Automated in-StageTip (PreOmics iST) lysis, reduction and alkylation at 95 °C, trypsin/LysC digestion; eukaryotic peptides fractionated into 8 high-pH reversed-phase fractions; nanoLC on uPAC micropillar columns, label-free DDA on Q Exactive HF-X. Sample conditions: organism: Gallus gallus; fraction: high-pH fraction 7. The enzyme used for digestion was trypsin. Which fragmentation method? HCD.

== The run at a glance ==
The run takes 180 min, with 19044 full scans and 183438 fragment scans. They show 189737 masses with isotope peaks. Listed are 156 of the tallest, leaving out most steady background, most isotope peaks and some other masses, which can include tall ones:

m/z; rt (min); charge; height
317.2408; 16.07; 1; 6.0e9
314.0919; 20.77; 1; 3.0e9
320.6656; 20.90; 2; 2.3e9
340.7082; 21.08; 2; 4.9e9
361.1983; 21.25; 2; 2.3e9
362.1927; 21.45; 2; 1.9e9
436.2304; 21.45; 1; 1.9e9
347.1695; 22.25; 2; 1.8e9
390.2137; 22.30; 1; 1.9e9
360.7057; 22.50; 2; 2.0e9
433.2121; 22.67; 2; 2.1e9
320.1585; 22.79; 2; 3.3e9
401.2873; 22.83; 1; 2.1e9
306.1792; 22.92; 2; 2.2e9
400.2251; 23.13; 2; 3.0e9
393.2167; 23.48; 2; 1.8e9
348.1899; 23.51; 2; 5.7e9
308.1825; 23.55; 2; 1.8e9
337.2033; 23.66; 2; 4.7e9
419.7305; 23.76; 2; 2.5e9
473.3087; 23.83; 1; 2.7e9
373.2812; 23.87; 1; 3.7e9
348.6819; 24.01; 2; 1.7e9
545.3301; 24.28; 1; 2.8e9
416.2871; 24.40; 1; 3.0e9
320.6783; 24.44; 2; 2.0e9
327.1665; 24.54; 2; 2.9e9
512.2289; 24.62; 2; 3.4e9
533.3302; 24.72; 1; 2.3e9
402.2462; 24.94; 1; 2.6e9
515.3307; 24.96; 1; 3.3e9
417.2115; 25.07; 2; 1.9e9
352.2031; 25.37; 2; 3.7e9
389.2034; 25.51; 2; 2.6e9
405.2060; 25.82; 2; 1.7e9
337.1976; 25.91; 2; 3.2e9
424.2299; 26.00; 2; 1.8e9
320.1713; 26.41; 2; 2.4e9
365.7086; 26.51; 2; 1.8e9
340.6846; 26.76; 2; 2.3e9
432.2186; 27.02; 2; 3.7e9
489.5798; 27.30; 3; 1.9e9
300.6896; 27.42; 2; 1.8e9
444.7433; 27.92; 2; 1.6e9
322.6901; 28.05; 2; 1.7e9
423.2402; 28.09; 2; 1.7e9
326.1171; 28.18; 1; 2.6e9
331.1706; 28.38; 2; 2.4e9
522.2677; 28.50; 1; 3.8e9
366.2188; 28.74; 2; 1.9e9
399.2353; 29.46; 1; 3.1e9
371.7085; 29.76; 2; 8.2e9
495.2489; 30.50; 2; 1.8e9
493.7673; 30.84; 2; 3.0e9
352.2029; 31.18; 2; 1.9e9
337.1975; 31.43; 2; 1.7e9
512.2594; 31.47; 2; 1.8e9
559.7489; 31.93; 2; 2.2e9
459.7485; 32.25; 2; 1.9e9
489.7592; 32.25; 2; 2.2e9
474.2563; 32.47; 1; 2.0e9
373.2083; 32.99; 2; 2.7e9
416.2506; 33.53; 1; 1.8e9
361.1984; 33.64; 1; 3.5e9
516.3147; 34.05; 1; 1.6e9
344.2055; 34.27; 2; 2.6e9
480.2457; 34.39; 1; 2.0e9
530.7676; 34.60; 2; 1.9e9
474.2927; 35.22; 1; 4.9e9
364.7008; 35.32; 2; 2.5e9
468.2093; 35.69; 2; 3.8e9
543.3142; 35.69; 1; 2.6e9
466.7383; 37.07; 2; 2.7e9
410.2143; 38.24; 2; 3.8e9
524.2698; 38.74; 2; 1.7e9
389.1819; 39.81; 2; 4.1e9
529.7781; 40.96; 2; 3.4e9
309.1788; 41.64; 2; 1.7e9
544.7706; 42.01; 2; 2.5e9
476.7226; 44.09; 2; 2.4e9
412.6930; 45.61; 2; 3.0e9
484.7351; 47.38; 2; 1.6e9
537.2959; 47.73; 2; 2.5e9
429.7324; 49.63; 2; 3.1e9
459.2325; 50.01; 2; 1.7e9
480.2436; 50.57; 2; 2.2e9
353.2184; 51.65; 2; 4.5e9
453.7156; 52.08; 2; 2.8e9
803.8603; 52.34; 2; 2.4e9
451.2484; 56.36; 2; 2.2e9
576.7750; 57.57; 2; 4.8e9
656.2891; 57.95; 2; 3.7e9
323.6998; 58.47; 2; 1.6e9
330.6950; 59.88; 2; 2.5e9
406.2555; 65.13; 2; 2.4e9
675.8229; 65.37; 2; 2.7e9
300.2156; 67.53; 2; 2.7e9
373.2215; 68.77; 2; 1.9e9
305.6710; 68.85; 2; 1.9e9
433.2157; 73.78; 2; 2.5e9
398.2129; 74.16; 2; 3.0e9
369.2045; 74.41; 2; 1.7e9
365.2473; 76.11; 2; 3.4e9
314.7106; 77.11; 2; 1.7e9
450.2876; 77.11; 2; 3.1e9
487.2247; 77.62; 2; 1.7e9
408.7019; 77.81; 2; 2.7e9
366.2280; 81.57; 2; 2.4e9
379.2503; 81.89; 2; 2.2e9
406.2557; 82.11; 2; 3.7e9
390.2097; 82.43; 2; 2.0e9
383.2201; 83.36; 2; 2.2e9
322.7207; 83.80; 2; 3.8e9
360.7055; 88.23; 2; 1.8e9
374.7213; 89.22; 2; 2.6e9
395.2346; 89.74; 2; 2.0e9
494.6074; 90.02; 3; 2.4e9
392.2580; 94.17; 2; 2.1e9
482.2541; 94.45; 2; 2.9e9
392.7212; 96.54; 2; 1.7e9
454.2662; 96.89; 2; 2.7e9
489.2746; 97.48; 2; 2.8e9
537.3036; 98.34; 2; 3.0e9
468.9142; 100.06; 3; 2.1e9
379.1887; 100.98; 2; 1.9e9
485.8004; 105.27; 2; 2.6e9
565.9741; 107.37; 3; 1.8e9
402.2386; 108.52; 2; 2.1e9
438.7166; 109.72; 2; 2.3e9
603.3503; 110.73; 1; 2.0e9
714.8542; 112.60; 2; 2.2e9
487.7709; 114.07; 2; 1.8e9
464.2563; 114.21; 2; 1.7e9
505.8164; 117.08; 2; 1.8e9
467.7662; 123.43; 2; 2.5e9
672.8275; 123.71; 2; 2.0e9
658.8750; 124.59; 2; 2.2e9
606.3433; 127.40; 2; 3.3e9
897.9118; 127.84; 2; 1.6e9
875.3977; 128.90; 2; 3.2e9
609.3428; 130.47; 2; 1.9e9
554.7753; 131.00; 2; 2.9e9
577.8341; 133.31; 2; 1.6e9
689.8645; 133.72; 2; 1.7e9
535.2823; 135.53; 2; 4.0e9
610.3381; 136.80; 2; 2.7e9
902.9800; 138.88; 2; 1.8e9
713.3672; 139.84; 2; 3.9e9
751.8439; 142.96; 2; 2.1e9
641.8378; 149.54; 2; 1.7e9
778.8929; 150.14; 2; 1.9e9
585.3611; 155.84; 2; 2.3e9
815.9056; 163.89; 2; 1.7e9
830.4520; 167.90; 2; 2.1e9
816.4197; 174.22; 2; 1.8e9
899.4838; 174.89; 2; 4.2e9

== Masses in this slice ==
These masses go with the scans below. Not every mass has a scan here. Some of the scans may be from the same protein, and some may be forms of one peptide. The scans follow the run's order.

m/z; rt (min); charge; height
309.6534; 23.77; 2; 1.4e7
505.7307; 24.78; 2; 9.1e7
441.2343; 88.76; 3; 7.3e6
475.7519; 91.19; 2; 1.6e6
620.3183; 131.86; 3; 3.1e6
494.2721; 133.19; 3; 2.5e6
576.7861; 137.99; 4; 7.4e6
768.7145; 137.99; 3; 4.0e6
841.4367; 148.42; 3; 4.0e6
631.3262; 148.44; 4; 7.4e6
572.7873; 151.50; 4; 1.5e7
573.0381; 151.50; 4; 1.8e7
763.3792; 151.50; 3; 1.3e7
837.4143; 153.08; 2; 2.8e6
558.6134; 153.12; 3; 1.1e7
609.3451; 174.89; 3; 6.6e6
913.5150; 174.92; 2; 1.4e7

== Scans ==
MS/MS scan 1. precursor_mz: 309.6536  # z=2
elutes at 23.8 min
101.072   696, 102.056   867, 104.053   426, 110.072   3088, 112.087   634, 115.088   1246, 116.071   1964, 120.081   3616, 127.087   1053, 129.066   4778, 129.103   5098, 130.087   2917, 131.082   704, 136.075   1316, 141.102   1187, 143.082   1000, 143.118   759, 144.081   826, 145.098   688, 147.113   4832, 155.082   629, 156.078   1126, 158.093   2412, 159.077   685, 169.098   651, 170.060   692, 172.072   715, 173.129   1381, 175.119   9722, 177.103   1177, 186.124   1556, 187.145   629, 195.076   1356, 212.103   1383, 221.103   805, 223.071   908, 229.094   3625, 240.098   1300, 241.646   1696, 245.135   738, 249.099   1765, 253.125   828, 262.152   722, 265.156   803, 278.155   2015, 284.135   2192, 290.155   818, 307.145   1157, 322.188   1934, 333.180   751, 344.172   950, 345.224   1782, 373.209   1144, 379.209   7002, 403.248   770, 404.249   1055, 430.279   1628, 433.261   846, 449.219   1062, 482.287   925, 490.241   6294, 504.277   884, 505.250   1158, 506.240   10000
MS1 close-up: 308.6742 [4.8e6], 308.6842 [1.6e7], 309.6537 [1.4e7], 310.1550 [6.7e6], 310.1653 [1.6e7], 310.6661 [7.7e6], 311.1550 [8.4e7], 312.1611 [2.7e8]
Match: not identified

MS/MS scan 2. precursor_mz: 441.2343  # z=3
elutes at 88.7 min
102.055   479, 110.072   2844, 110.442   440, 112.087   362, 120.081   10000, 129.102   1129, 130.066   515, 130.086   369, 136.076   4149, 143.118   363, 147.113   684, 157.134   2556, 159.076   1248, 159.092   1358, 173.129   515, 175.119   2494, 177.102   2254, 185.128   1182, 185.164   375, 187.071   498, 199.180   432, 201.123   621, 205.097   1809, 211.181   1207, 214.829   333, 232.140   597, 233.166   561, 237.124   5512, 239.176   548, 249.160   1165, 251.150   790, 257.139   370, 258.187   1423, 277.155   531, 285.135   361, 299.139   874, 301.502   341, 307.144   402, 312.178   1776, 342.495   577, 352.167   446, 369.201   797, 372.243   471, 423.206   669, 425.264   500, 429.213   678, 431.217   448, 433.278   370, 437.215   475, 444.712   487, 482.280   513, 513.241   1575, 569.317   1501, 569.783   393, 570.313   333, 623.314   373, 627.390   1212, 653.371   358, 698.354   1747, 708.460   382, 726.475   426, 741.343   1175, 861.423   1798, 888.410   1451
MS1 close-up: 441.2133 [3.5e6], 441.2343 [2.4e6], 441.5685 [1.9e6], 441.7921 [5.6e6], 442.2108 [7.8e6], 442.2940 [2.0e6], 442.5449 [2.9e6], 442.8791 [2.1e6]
Match: ALLYYESIHGR
Confidence: very high
Source protein: Family with sequence similarity 13 member A (FAM13A, A0A8V0XT37)
Interpreted peaks:
m/z 175.119: y1
m/z 232.140: y2
m/z 369.201: y3
m/z 482.280: y4
m/z 569.317: y5
m/z 698.354: y6
m/z 861.423: y7
m/z 431.217: y7^2+
m/z 185.128: b2
m/z 157.134: a2
m/z 102.055: Imm-E
m/z 110.072: Imm-H
m/z 112.087: Imm-R-NH3
m/z 136.076: Imm-Y

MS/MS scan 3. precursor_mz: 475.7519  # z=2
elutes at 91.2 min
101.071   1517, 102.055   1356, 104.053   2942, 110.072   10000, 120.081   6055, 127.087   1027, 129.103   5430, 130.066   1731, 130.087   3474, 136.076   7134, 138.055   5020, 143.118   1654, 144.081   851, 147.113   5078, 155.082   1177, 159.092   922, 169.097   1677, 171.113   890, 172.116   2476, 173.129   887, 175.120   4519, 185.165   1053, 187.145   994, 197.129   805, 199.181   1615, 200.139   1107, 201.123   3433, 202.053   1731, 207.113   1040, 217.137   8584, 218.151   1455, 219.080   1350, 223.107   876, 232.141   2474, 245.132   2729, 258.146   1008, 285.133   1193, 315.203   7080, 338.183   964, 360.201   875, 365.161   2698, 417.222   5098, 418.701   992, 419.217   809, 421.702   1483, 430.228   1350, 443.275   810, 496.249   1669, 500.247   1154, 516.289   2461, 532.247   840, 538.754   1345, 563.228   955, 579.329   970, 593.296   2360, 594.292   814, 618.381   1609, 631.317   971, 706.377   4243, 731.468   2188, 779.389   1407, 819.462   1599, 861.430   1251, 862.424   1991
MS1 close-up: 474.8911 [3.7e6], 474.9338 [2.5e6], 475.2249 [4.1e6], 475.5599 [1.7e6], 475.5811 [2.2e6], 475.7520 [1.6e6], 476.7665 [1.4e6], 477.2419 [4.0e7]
Match: MLIYDPAK
Confidence: high
Source protein: Cyclin-dependent kinase 1 (CDK1, P13863)
Interpreted peaks:
m/z 147.113: y1
m/z 218.151: y2
m/z 315.203: y3
m/z 430.228: y4
m/z 593.296: y5
m/z 706.377: y6
m/z 819.462: y7
m/z 245.132: b2
m/z 129.103: y1-H2O
m/z 130.087: y1-NH3
m/z 200.139: y2-H2O
m/z 201.123: y2-NH3
m/z 217.137: a2
m/z 104.053: Imm-M
m/z 136.076: Imm-Y
Likely interfering peptide: VNFHM(+15.99)FDVGGQR (3+), giving y1 175.120, y3 360.201, y4 417.222, y5 516.289, y6 631.317

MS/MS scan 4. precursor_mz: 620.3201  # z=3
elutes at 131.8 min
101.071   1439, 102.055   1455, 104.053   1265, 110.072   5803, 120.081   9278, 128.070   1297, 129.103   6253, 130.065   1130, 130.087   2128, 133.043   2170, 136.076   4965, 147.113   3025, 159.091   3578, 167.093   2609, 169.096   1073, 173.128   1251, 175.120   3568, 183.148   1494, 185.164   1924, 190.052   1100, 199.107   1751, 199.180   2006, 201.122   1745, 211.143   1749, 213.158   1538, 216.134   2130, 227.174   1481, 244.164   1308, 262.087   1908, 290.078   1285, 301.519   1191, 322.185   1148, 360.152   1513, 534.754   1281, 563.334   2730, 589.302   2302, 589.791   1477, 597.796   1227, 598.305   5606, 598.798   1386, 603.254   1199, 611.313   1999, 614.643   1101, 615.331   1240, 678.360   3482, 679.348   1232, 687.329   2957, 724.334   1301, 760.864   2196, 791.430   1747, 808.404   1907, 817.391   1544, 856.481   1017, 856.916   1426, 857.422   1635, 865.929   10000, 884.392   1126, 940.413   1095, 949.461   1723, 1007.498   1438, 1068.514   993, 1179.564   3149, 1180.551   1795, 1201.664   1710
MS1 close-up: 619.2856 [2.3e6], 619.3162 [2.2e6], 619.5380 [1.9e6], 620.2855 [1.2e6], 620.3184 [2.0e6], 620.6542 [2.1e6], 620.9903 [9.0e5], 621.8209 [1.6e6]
Match: KPLFH(+57.02)GDSEIDQLFR
Confidence: moderate
Alternatives: KPLFHGDSE(+57.02)IDQLFR - very low
The fragments leave the site open.
Source protein: Cyclin-dependent kinase 1 (CDK1, P13863), if the peptide is right
Interpreted peaks, assuming the first:
m/z 175.120: y1
m/z 322.185: y2
m/z 563.334: y4
m/z 678.360: y5
m/z 791.430: y6
m/z 1007.498: y8
m/z 1179.564: y10
m/z 687.329: y11^2+
m/z 760.864: y12^2+
m/z 817.391: y13^2+
m/z 865.929: y14^2+
m/z 1068.514: b9
m/z 534.754: b9^2+
m/z 808.404: y13-H2O^2+
m/z 856.916: y14-H2O^2+
m/z 857.422: y14-NH3^2+
m/z 614.643: precursor-NH3^3+
m/z 183.148: int. PL-CO
m/z 211.143: int. PL
m/z 101.071: Imm-Q
m/z 102.055: Imm-E
m/z 110.072: Imm-H
m/z 120.081: Imm-F

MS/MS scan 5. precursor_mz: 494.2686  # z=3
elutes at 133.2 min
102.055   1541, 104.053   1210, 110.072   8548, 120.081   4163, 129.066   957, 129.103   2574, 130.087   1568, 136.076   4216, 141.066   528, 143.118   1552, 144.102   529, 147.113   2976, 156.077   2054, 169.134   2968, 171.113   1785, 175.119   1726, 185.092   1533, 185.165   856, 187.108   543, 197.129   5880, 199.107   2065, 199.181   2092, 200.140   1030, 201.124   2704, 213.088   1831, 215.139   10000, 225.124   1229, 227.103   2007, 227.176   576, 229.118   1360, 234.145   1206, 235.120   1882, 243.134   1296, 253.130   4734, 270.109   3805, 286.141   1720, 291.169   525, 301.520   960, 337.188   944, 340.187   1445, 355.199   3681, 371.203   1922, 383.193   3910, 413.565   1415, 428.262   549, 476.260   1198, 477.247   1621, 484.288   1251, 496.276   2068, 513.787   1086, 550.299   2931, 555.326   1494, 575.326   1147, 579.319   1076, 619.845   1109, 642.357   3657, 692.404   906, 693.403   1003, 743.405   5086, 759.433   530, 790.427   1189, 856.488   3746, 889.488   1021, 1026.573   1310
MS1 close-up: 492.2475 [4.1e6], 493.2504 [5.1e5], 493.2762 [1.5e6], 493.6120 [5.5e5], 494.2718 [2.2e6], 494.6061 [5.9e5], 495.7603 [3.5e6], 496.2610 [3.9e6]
Match: ELPDGIITSALHSK
Confidence: high
Source protein: Family with sequence similarity 13 member A (FAM13A, A0A8V0XT37)
Interpreted peaks:
m/z 147.113: y1
m/z 234.145: y2
m/z 371.203: y3
m/z 484.288: y4
m/z 555.326: y5
m/z 642.357: y6
m/z 743.405: y7
m/z 856.488: y8
m/z 619.845: y12^2+
m/z 413.565: y12^3+
m/z 243.134: b2
m/z 340.187: b3
m/z 129.103: y1-H2O
m/z 130.087: y1-NH3
m/z 225.124: b2-H2O
m/z 102.055: a1
m/z 215.139: a2
m/z 270.109: int. PDG
m/z 286.141: int. DGI
m/z 383.193: int. LPDG
m/z 496.276: int. PDGII
m/z 110.072: Imm-H

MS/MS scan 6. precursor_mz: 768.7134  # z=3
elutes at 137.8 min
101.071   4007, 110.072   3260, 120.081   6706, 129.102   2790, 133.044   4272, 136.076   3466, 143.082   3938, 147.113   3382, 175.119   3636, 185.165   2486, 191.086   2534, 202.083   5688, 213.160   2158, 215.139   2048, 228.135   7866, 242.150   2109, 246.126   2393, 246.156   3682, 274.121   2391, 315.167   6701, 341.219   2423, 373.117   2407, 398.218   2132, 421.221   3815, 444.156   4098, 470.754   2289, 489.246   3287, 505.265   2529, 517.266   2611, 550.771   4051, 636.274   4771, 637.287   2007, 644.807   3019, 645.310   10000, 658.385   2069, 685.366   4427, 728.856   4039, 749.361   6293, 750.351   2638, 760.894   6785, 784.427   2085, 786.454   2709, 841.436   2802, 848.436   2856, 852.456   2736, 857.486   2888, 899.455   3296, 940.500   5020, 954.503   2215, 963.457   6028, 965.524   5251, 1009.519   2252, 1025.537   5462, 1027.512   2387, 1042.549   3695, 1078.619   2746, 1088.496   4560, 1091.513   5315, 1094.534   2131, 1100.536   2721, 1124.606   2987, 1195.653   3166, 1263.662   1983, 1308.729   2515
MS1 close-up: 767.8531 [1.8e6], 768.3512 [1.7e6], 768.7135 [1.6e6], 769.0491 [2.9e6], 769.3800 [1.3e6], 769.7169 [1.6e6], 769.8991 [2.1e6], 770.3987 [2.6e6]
Match: ELHHPNIVC(+57.02)LQDVLM(+15.99)QDAR
Confidence: very high
Source protein: Cyclin-dependent kinase 1 (CDK1, P13863)
Interpreted peaks:
m/z 175.119: y1
m/z 246.156: y2
m/z 489.246: y4
m/z 636.274: y5
m/z 749.361: y6
m/z 848.436: y7
m/z 963.457: y8
m/z 1091.513: y9
m/z 841.436: b7
m/z 421.221: b7^2+
m/z 940.500: b8
m/z 470.754: b8^2+
m/z 1100.536: b9
m/z 550.771: b9^2+
m/z 728.856: b12^2+
m/z 685.366: y6-CH4SO
m/z 1027.512: y9-CH4SO
m/z 899.455: b15-H2O^2+
m/z 215.139: a2
m/z 101.071: Imm-Q
m/z 110.072: Imm-H
m/z 133.044: Imm-C(cam)

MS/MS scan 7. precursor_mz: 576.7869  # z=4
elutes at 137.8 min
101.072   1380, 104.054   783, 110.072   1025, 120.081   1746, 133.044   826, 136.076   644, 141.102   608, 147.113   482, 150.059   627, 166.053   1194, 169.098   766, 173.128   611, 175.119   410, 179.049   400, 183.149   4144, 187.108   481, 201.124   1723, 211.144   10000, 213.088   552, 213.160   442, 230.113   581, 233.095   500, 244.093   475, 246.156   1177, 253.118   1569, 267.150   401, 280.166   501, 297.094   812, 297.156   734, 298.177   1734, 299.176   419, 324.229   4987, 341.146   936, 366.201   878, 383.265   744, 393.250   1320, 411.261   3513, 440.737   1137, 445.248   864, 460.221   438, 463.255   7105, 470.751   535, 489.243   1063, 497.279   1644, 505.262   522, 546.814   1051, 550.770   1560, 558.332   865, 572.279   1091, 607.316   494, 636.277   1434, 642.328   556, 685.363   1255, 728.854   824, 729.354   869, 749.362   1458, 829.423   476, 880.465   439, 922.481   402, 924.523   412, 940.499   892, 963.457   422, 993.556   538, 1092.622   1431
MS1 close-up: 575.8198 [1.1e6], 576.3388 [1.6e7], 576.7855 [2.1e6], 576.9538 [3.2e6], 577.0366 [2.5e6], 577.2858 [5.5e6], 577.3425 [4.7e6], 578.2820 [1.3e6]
The same neutral mass as scan 6, at another charge and at about the same time. Recurring here: scan 6's b9^2+, b12^2+, y1, y2, y4, y5, y6 and y8.
Match: ELHHPNIVC(+57.02)LQDVLM(+15.99)QDAR
Confidence: very high
Source protein: Cyclin-dependent kinase 1 (CDK1, P13863)
Interpreted peaks:
m/z 175.119: y1
m/z 246.156: y2
m/z 489.243: y4
m/z 636.277: y5
m/z 749.362: y6
m/z 963.457: y8
m/z 940.499: b8
m/z 470.751: b8^2+
m/z 550.770: b9^2+
m/z 607.316: b10^2+
m/z 728.854: b12^2+
m/z 685.363: y6-CH4SO
m/z 922.481: b8-H2O
m/z 572.279: precursor-H2O^4+
m/z 101.072: Imm-Q
m/z 104.054: Imm-M
m/z 110.072: Imm-H
m/z 133.044: Imm-C(cam)
m/z 729.354: b12^2+ isotope

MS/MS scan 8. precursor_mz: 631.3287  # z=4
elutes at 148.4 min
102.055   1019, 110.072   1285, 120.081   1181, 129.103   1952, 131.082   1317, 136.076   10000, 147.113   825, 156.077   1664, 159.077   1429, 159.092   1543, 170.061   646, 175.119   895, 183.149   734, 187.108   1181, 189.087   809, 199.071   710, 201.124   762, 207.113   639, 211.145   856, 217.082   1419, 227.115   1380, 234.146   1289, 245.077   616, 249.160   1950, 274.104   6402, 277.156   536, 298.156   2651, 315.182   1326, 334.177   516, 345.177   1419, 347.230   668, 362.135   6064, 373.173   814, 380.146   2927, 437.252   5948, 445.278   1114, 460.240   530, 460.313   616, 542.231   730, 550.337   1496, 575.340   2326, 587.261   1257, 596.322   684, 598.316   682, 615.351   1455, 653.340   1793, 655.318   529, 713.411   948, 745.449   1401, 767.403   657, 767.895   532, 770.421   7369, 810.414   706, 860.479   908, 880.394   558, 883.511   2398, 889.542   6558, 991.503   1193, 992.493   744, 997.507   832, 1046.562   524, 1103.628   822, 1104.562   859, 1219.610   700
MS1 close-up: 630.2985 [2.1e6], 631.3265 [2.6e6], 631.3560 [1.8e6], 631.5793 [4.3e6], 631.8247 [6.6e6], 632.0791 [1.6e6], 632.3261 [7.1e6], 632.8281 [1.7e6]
Match: WKPGSLGTHVQNLDEDGLDLLSK
Confidence: very high
Source protein: Cyclin-dependent kinase 1 (CDK1, P13863)
Interpreted peaks:
m/z 147.113: y1
m/z 234.146: y2
m/z 347.230: y3
m/z 460.313: y4
m/z 575.340: y5
m/z 745.449: y7
m/z 860.479: y8
m/z 1104.562: y10
m/z 315.182: b2
m/z 596.322: b11^2+
m/z 653.340: b12^2+
m/z 767.403: b14^2+
m/z 129.103: y1-H2O
m/z 298.156: b2-NH3
m/z 810.414: b8-NH3
m/z 1046.562: b10-NH3
m/z 102.055: Imm-E
m/z 110.072: Imm-H
m/z 159.092: Imm-W

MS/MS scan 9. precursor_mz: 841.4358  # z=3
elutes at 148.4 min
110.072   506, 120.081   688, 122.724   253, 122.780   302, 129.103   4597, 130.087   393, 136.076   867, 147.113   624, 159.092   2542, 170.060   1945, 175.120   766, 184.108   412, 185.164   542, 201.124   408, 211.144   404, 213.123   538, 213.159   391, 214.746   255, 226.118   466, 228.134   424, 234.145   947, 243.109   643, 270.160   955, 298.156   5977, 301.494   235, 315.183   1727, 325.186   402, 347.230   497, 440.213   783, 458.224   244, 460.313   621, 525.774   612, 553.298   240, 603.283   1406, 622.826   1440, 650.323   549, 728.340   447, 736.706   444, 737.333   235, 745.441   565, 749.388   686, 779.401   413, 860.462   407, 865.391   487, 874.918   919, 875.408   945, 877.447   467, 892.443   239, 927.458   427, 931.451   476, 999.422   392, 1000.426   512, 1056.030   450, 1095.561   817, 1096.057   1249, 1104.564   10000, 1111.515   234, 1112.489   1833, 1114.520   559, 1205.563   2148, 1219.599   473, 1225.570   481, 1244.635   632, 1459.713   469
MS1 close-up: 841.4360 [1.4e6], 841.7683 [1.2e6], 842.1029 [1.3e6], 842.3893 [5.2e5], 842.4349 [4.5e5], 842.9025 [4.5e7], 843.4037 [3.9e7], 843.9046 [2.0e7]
Same neutral mass as scan 8, at another charge and at about the same time. The peaks in common include scan 8's b2, y1, y2, y3, y4, y7 and y8.
Match: WKPGSLGTHVQNLDEDGLDLLSK
Confidence: high
Source protein: Cyclin-dependent kinase 1 (CDK1, P13863)
Interpreted peaks:
m/z 147.113: y1
m/z 234.145: y2
m/z 347.230: y3
m/z 460.313: y4
m/z 745.441: y7
m/z 860.462: y8
m/z 1459.713: y13
m/z 927.458: y17^2+
m/z 1056.030: y20^2+
m/z 1104.564: y21^2+
m/z 736.706: y21^3+
m/z 315.183: b2
m/z 129.103: y1-H2O
m/z 130.087: y1-NH3
m/z 1095.561: y21-H2O^2+
m/z 1096.057: y21-NH3^2+
m/z 298.156: b2-NH3
m/z 201.124: int. SL
m/z 228.134: int. VQ
m/z 243.109: int. QN
m/z 110.072: Imm-H
m/z 159.092: Imm-W

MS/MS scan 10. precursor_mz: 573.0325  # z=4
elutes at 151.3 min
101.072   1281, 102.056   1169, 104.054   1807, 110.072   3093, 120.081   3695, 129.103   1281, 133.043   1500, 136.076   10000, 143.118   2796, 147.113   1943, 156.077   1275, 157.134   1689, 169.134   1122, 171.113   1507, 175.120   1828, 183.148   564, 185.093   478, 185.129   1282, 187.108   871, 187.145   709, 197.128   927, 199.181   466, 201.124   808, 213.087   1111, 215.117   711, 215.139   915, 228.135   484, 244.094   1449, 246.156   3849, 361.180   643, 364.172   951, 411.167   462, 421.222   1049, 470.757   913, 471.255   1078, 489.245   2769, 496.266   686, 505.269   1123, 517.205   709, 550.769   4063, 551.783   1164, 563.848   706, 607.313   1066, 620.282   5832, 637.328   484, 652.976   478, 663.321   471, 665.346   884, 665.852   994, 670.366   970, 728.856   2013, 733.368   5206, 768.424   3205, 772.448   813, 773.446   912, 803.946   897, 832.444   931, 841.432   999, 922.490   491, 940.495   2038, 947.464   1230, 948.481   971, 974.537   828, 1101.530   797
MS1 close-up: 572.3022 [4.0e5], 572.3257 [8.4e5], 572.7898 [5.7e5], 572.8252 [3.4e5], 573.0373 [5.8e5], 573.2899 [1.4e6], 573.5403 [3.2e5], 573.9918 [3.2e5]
Match: ELHHPNIVC(+57.02)LQDVLMQDAR selected as M+1
Confidence: low
Alternatives: ELHHPNIVC(+57.02)LQ(+0.98)DVLMQDAR - very low
The 1 Da shift has two readings: isotope or deamidation.
Source protein: Cyclin-dependent kinase 1 (CDK1, P13863)
Interpreted peaks, assuming the first:
m/z 175.120: y1
m/z 246.156: y2
m/z 361.180: y3
m/z 489.245: y4
m/z 620.282: y5
m/z 733.368: y6
m/z 832.444: y7
m/z 947.464: y8
m/z 841.432: b7
m/z 421.222: b7^2+
m/z 940.495: b8
m/z 470.757: b8^2+
m/z 550.769: b9^2+
m/z 607.313: b10^2+
m/z 728.856: b12^2+
m/z 922.490: b8-H2O
m/z 102.056: a1
m/z 215.139: a2
m/z 228.135: int. NI
m/z 244.094: int. QD
m/z 517.205: int. C(+57.02)LQD
m/z 101.072: Imm-Q
m/z 104.054: Imm-M
m/z 110.072: Imm-H
m/z 133.043: Imm-C(cam)
m/z 471.255: b8^2+ isotope

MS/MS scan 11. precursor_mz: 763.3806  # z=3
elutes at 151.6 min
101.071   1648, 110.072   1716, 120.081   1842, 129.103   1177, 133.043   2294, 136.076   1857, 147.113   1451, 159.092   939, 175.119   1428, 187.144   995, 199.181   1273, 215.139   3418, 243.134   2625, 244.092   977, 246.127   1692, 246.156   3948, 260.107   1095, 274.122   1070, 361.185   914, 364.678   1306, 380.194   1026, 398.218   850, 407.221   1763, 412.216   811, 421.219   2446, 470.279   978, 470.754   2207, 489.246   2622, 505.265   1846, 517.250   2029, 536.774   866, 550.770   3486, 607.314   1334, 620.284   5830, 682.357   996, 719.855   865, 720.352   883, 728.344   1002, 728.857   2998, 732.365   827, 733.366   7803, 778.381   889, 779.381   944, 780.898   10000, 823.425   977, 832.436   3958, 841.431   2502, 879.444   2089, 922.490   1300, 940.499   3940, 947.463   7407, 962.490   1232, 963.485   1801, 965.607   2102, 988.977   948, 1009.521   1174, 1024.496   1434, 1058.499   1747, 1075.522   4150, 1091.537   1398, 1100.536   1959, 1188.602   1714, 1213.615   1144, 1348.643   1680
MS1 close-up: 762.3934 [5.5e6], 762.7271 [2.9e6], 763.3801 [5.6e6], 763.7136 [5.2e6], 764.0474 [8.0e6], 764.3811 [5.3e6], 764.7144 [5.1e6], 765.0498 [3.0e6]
Relative to scan 6, this peptide measures about 16.00 Da lighter. The peaks in common include that scan's b8, b8^2+, b9, b9^2+, b12^2+, y1, y2 and y4. Shifted by that mass: that scan's y5 to 620.284, y6 to 733.366, y7 to 832.436, y8 to 947.463, y9 to 1075.522.
Match: ELHHPNIVC(+57.02)LQDVLMQDAR
Confidence: very high
Source protein: Cyclin-dependent kinase 1 (CDK1, P13863)
Interpreted peaks:
m/z 175.119: y1
m/z 246.156: y2
m/z 361.185: y3
m/z 489.246: y4
m/z 620.284: y5
m/z 733.366: y6
m/z 832.436: y7
m/z 947.463: y8
m/z 1075.522: y9
m/z 1188.602: y10
m/z 1348.643: y11
m/z 780.898: y13^2+
m/z 243.134: b2
m/z 380.194: b3
m/z 517.250: b4
m/z 728.344: b6
m/z 364.678: b6^2+
m/z 841.431: b7
m/z 421.219: b7^2+
m/z 940.499: b8
m/z 470.754: b8^2+
m/z 1100.536: b9
m/z 550.770: b9^2+
m/z 1213.615: b10
m/z 607.314: b10^2+
m/z 728.857: b12^2+
m/z 778.381: b13^2+
m/z 1058.499: y9-NH3
m/z 823.425: b7-H2O
m/z 412.216: b7-H2O^2+
m/z 922.490: b8-H2O
m/z 719.855: b12-H2O^2+
m/z 215.139: a2
m/z 244.092: int. QD
m/z 246.127: int. C(+57.02)L-CO
m/z 260.107: int. VC(+57.02)
m/z 274.122: int. C(+57.02)L
m/z 101.071: Imm-Q
m/z 110.072: Imm-H
m/z 133.043: Imm-C(cam)
m/z 720.352: b12-H2O^2+ isotope

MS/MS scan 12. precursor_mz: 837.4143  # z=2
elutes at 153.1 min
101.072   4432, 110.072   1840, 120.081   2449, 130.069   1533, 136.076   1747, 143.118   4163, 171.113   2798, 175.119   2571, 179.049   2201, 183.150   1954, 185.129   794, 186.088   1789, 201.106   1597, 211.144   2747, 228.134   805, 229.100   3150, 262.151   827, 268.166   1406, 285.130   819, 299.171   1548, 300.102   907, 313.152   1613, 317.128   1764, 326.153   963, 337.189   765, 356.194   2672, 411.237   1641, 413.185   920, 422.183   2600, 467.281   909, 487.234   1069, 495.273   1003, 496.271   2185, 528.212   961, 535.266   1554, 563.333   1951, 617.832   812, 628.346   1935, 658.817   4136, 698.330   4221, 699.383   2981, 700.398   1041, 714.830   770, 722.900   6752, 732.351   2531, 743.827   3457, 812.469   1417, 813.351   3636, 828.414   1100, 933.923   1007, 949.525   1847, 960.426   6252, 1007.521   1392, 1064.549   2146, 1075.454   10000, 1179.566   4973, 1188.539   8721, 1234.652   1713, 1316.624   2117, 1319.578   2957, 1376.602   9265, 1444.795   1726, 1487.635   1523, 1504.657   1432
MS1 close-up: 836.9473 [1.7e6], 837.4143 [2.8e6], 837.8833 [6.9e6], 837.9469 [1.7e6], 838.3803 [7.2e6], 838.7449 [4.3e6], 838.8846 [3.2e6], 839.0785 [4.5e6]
Match: PLFHGDSEIDQLFR
Confidence: high
Source protein: Cyclin-dependent kinase 1 (CDK1, P13863)
Interpreted peaks:
m/z 175.119: y1
m/z 563.333: y4
m/z 1007.521: y8
m/z 1179.566: y10
m/z 1316.624: y11
m/z 658.817: y11^2+
m/z 732.351: y12^2+
m/z 211.144: b2
m/z 495.273: b4
m/z 183.150: a2
m/z 467.281: a4
m/z 828.414: precursor-H2O^2+
m/z 101.072: Imm-Q
m/z 110.072: Imm-H
m/z 120.081: Imm-F

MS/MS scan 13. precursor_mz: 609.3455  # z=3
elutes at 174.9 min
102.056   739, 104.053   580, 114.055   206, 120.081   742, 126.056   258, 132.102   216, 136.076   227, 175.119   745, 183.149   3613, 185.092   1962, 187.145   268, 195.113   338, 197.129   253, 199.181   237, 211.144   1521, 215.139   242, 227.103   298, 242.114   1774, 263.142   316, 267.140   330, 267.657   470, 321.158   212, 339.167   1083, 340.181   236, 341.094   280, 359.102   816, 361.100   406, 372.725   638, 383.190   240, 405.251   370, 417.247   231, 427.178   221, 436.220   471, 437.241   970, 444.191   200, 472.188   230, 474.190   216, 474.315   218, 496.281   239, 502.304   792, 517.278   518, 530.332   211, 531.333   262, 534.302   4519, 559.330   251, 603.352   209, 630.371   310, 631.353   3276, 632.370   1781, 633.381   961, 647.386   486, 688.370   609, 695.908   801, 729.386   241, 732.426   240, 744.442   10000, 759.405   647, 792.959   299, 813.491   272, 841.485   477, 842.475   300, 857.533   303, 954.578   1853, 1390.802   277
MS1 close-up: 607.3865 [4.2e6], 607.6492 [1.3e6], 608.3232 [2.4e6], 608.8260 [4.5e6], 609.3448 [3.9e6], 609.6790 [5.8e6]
Match: (+42.01)-AAGPPPPLEPIPLPVYR
Confidence: very high
Source protein: HIG1 hypoxia inducible domain family member 2A (HIGD2A, F1NUW0)
Interpreted peaks:
m/z 175.119: y1
m/z 534.302: y4
m/z 267.657: y4^2+
m/z 647.386: y5
m/z 744.442: y6
m/z 372.725: y6^2+
m/z 857.533: y7
m/z 954.578: y8
m/z 1390.802: y12
m/z 695.908: y12^2+
m/z 792.959: y14^2+
m/z 114.055: b1
m/z 185.092: b2
m/z 242.114: b3
m/z 339.167: b4
m/z 436.220: b5
m/z 517.278: y4-NH3
m/z 321.158: b4-H2O
m/z 183.149: int. PL-CO
m/z 195.113: int. PP
m/z 197.129: int. PV
m/z 211.144: int. PL
m/z 227.103: int. EP
m/z 405.251: int. PPPL
m/z 437.241: int. PPLE
m/z 502.304: int. PPPPL
m/z 102.056: Imm-E
m/z 136.076: Imm-Y

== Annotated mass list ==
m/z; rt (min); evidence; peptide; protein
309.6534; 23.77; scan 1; unknown; -
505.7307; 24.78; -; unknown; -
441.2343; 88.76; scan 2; ALLYYESIHGR; FAM13A
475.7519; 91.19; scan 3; MLIYDPAK; CDK1
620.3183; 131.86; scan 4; KPLFH(+57.02)GDSEIDQLFR (uncertain); CDK1, if the peptide is right
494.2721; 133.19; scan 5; ELPDGIITSALHSK; FAM13A
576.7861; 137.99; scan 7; ELHHPNIVC(+57.02)LQDVLM(+15.99)QDAR; CDK1
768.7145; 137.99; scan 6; ELHHPNIVC(+57.02)LQDVLM(+15.99)QDAR; CDK1
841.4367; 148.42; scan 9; WKPGSLGTHVQNLDEDGLDLLSK; CDK1
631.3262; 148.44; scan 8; WKPGSLGTHVQNLDEDGLDLLSK; CDK1
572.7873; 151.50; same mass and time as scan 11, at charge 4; ELHHPNIVC(+57.02)LQDVLMQDAR; CDK1
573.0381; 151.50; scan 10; ELHHPNIVC(+57.02)LQDVLMQDAR selected as M+1 (uncertain); CDK1
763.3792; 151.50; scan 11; ELHHPNIVC(+57.02)LQDVLMQDAR; CDK1
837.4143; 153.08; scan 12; PLFHGDSEIDQLFR; CDK1
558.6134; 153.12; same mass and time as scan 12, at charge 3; PLFHGDSEIDQLFR; CDK1
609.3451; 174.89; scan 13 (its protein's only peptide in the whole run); (+42.01)-AAGPPPPLEPIPLPVYR; HIGD2A (rests on one peptide)
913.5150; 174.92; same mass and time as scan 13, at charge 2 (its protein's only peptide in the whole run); (+42.01)-AAGPPPPLEPIPLPVYR; HIGD2A (rests on one peptide)

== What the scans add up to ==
- Scans 2 and 5: 2 peptides of Family with sequence similarity 13 member A (FAM13A, A0A8V0XT37). These scans cover residues 154-167 and 822-832 of its 1034 residues.
- Scans 3, 6, 7, 8, 9, 10, 11 and 12: 4 peptides of Cyclin-dependent kinase 1 (CDK1, P13863). These scans cover residues 57-75, 202-215 and 244-274 of its 303 residues. Scan 4 may belong here too.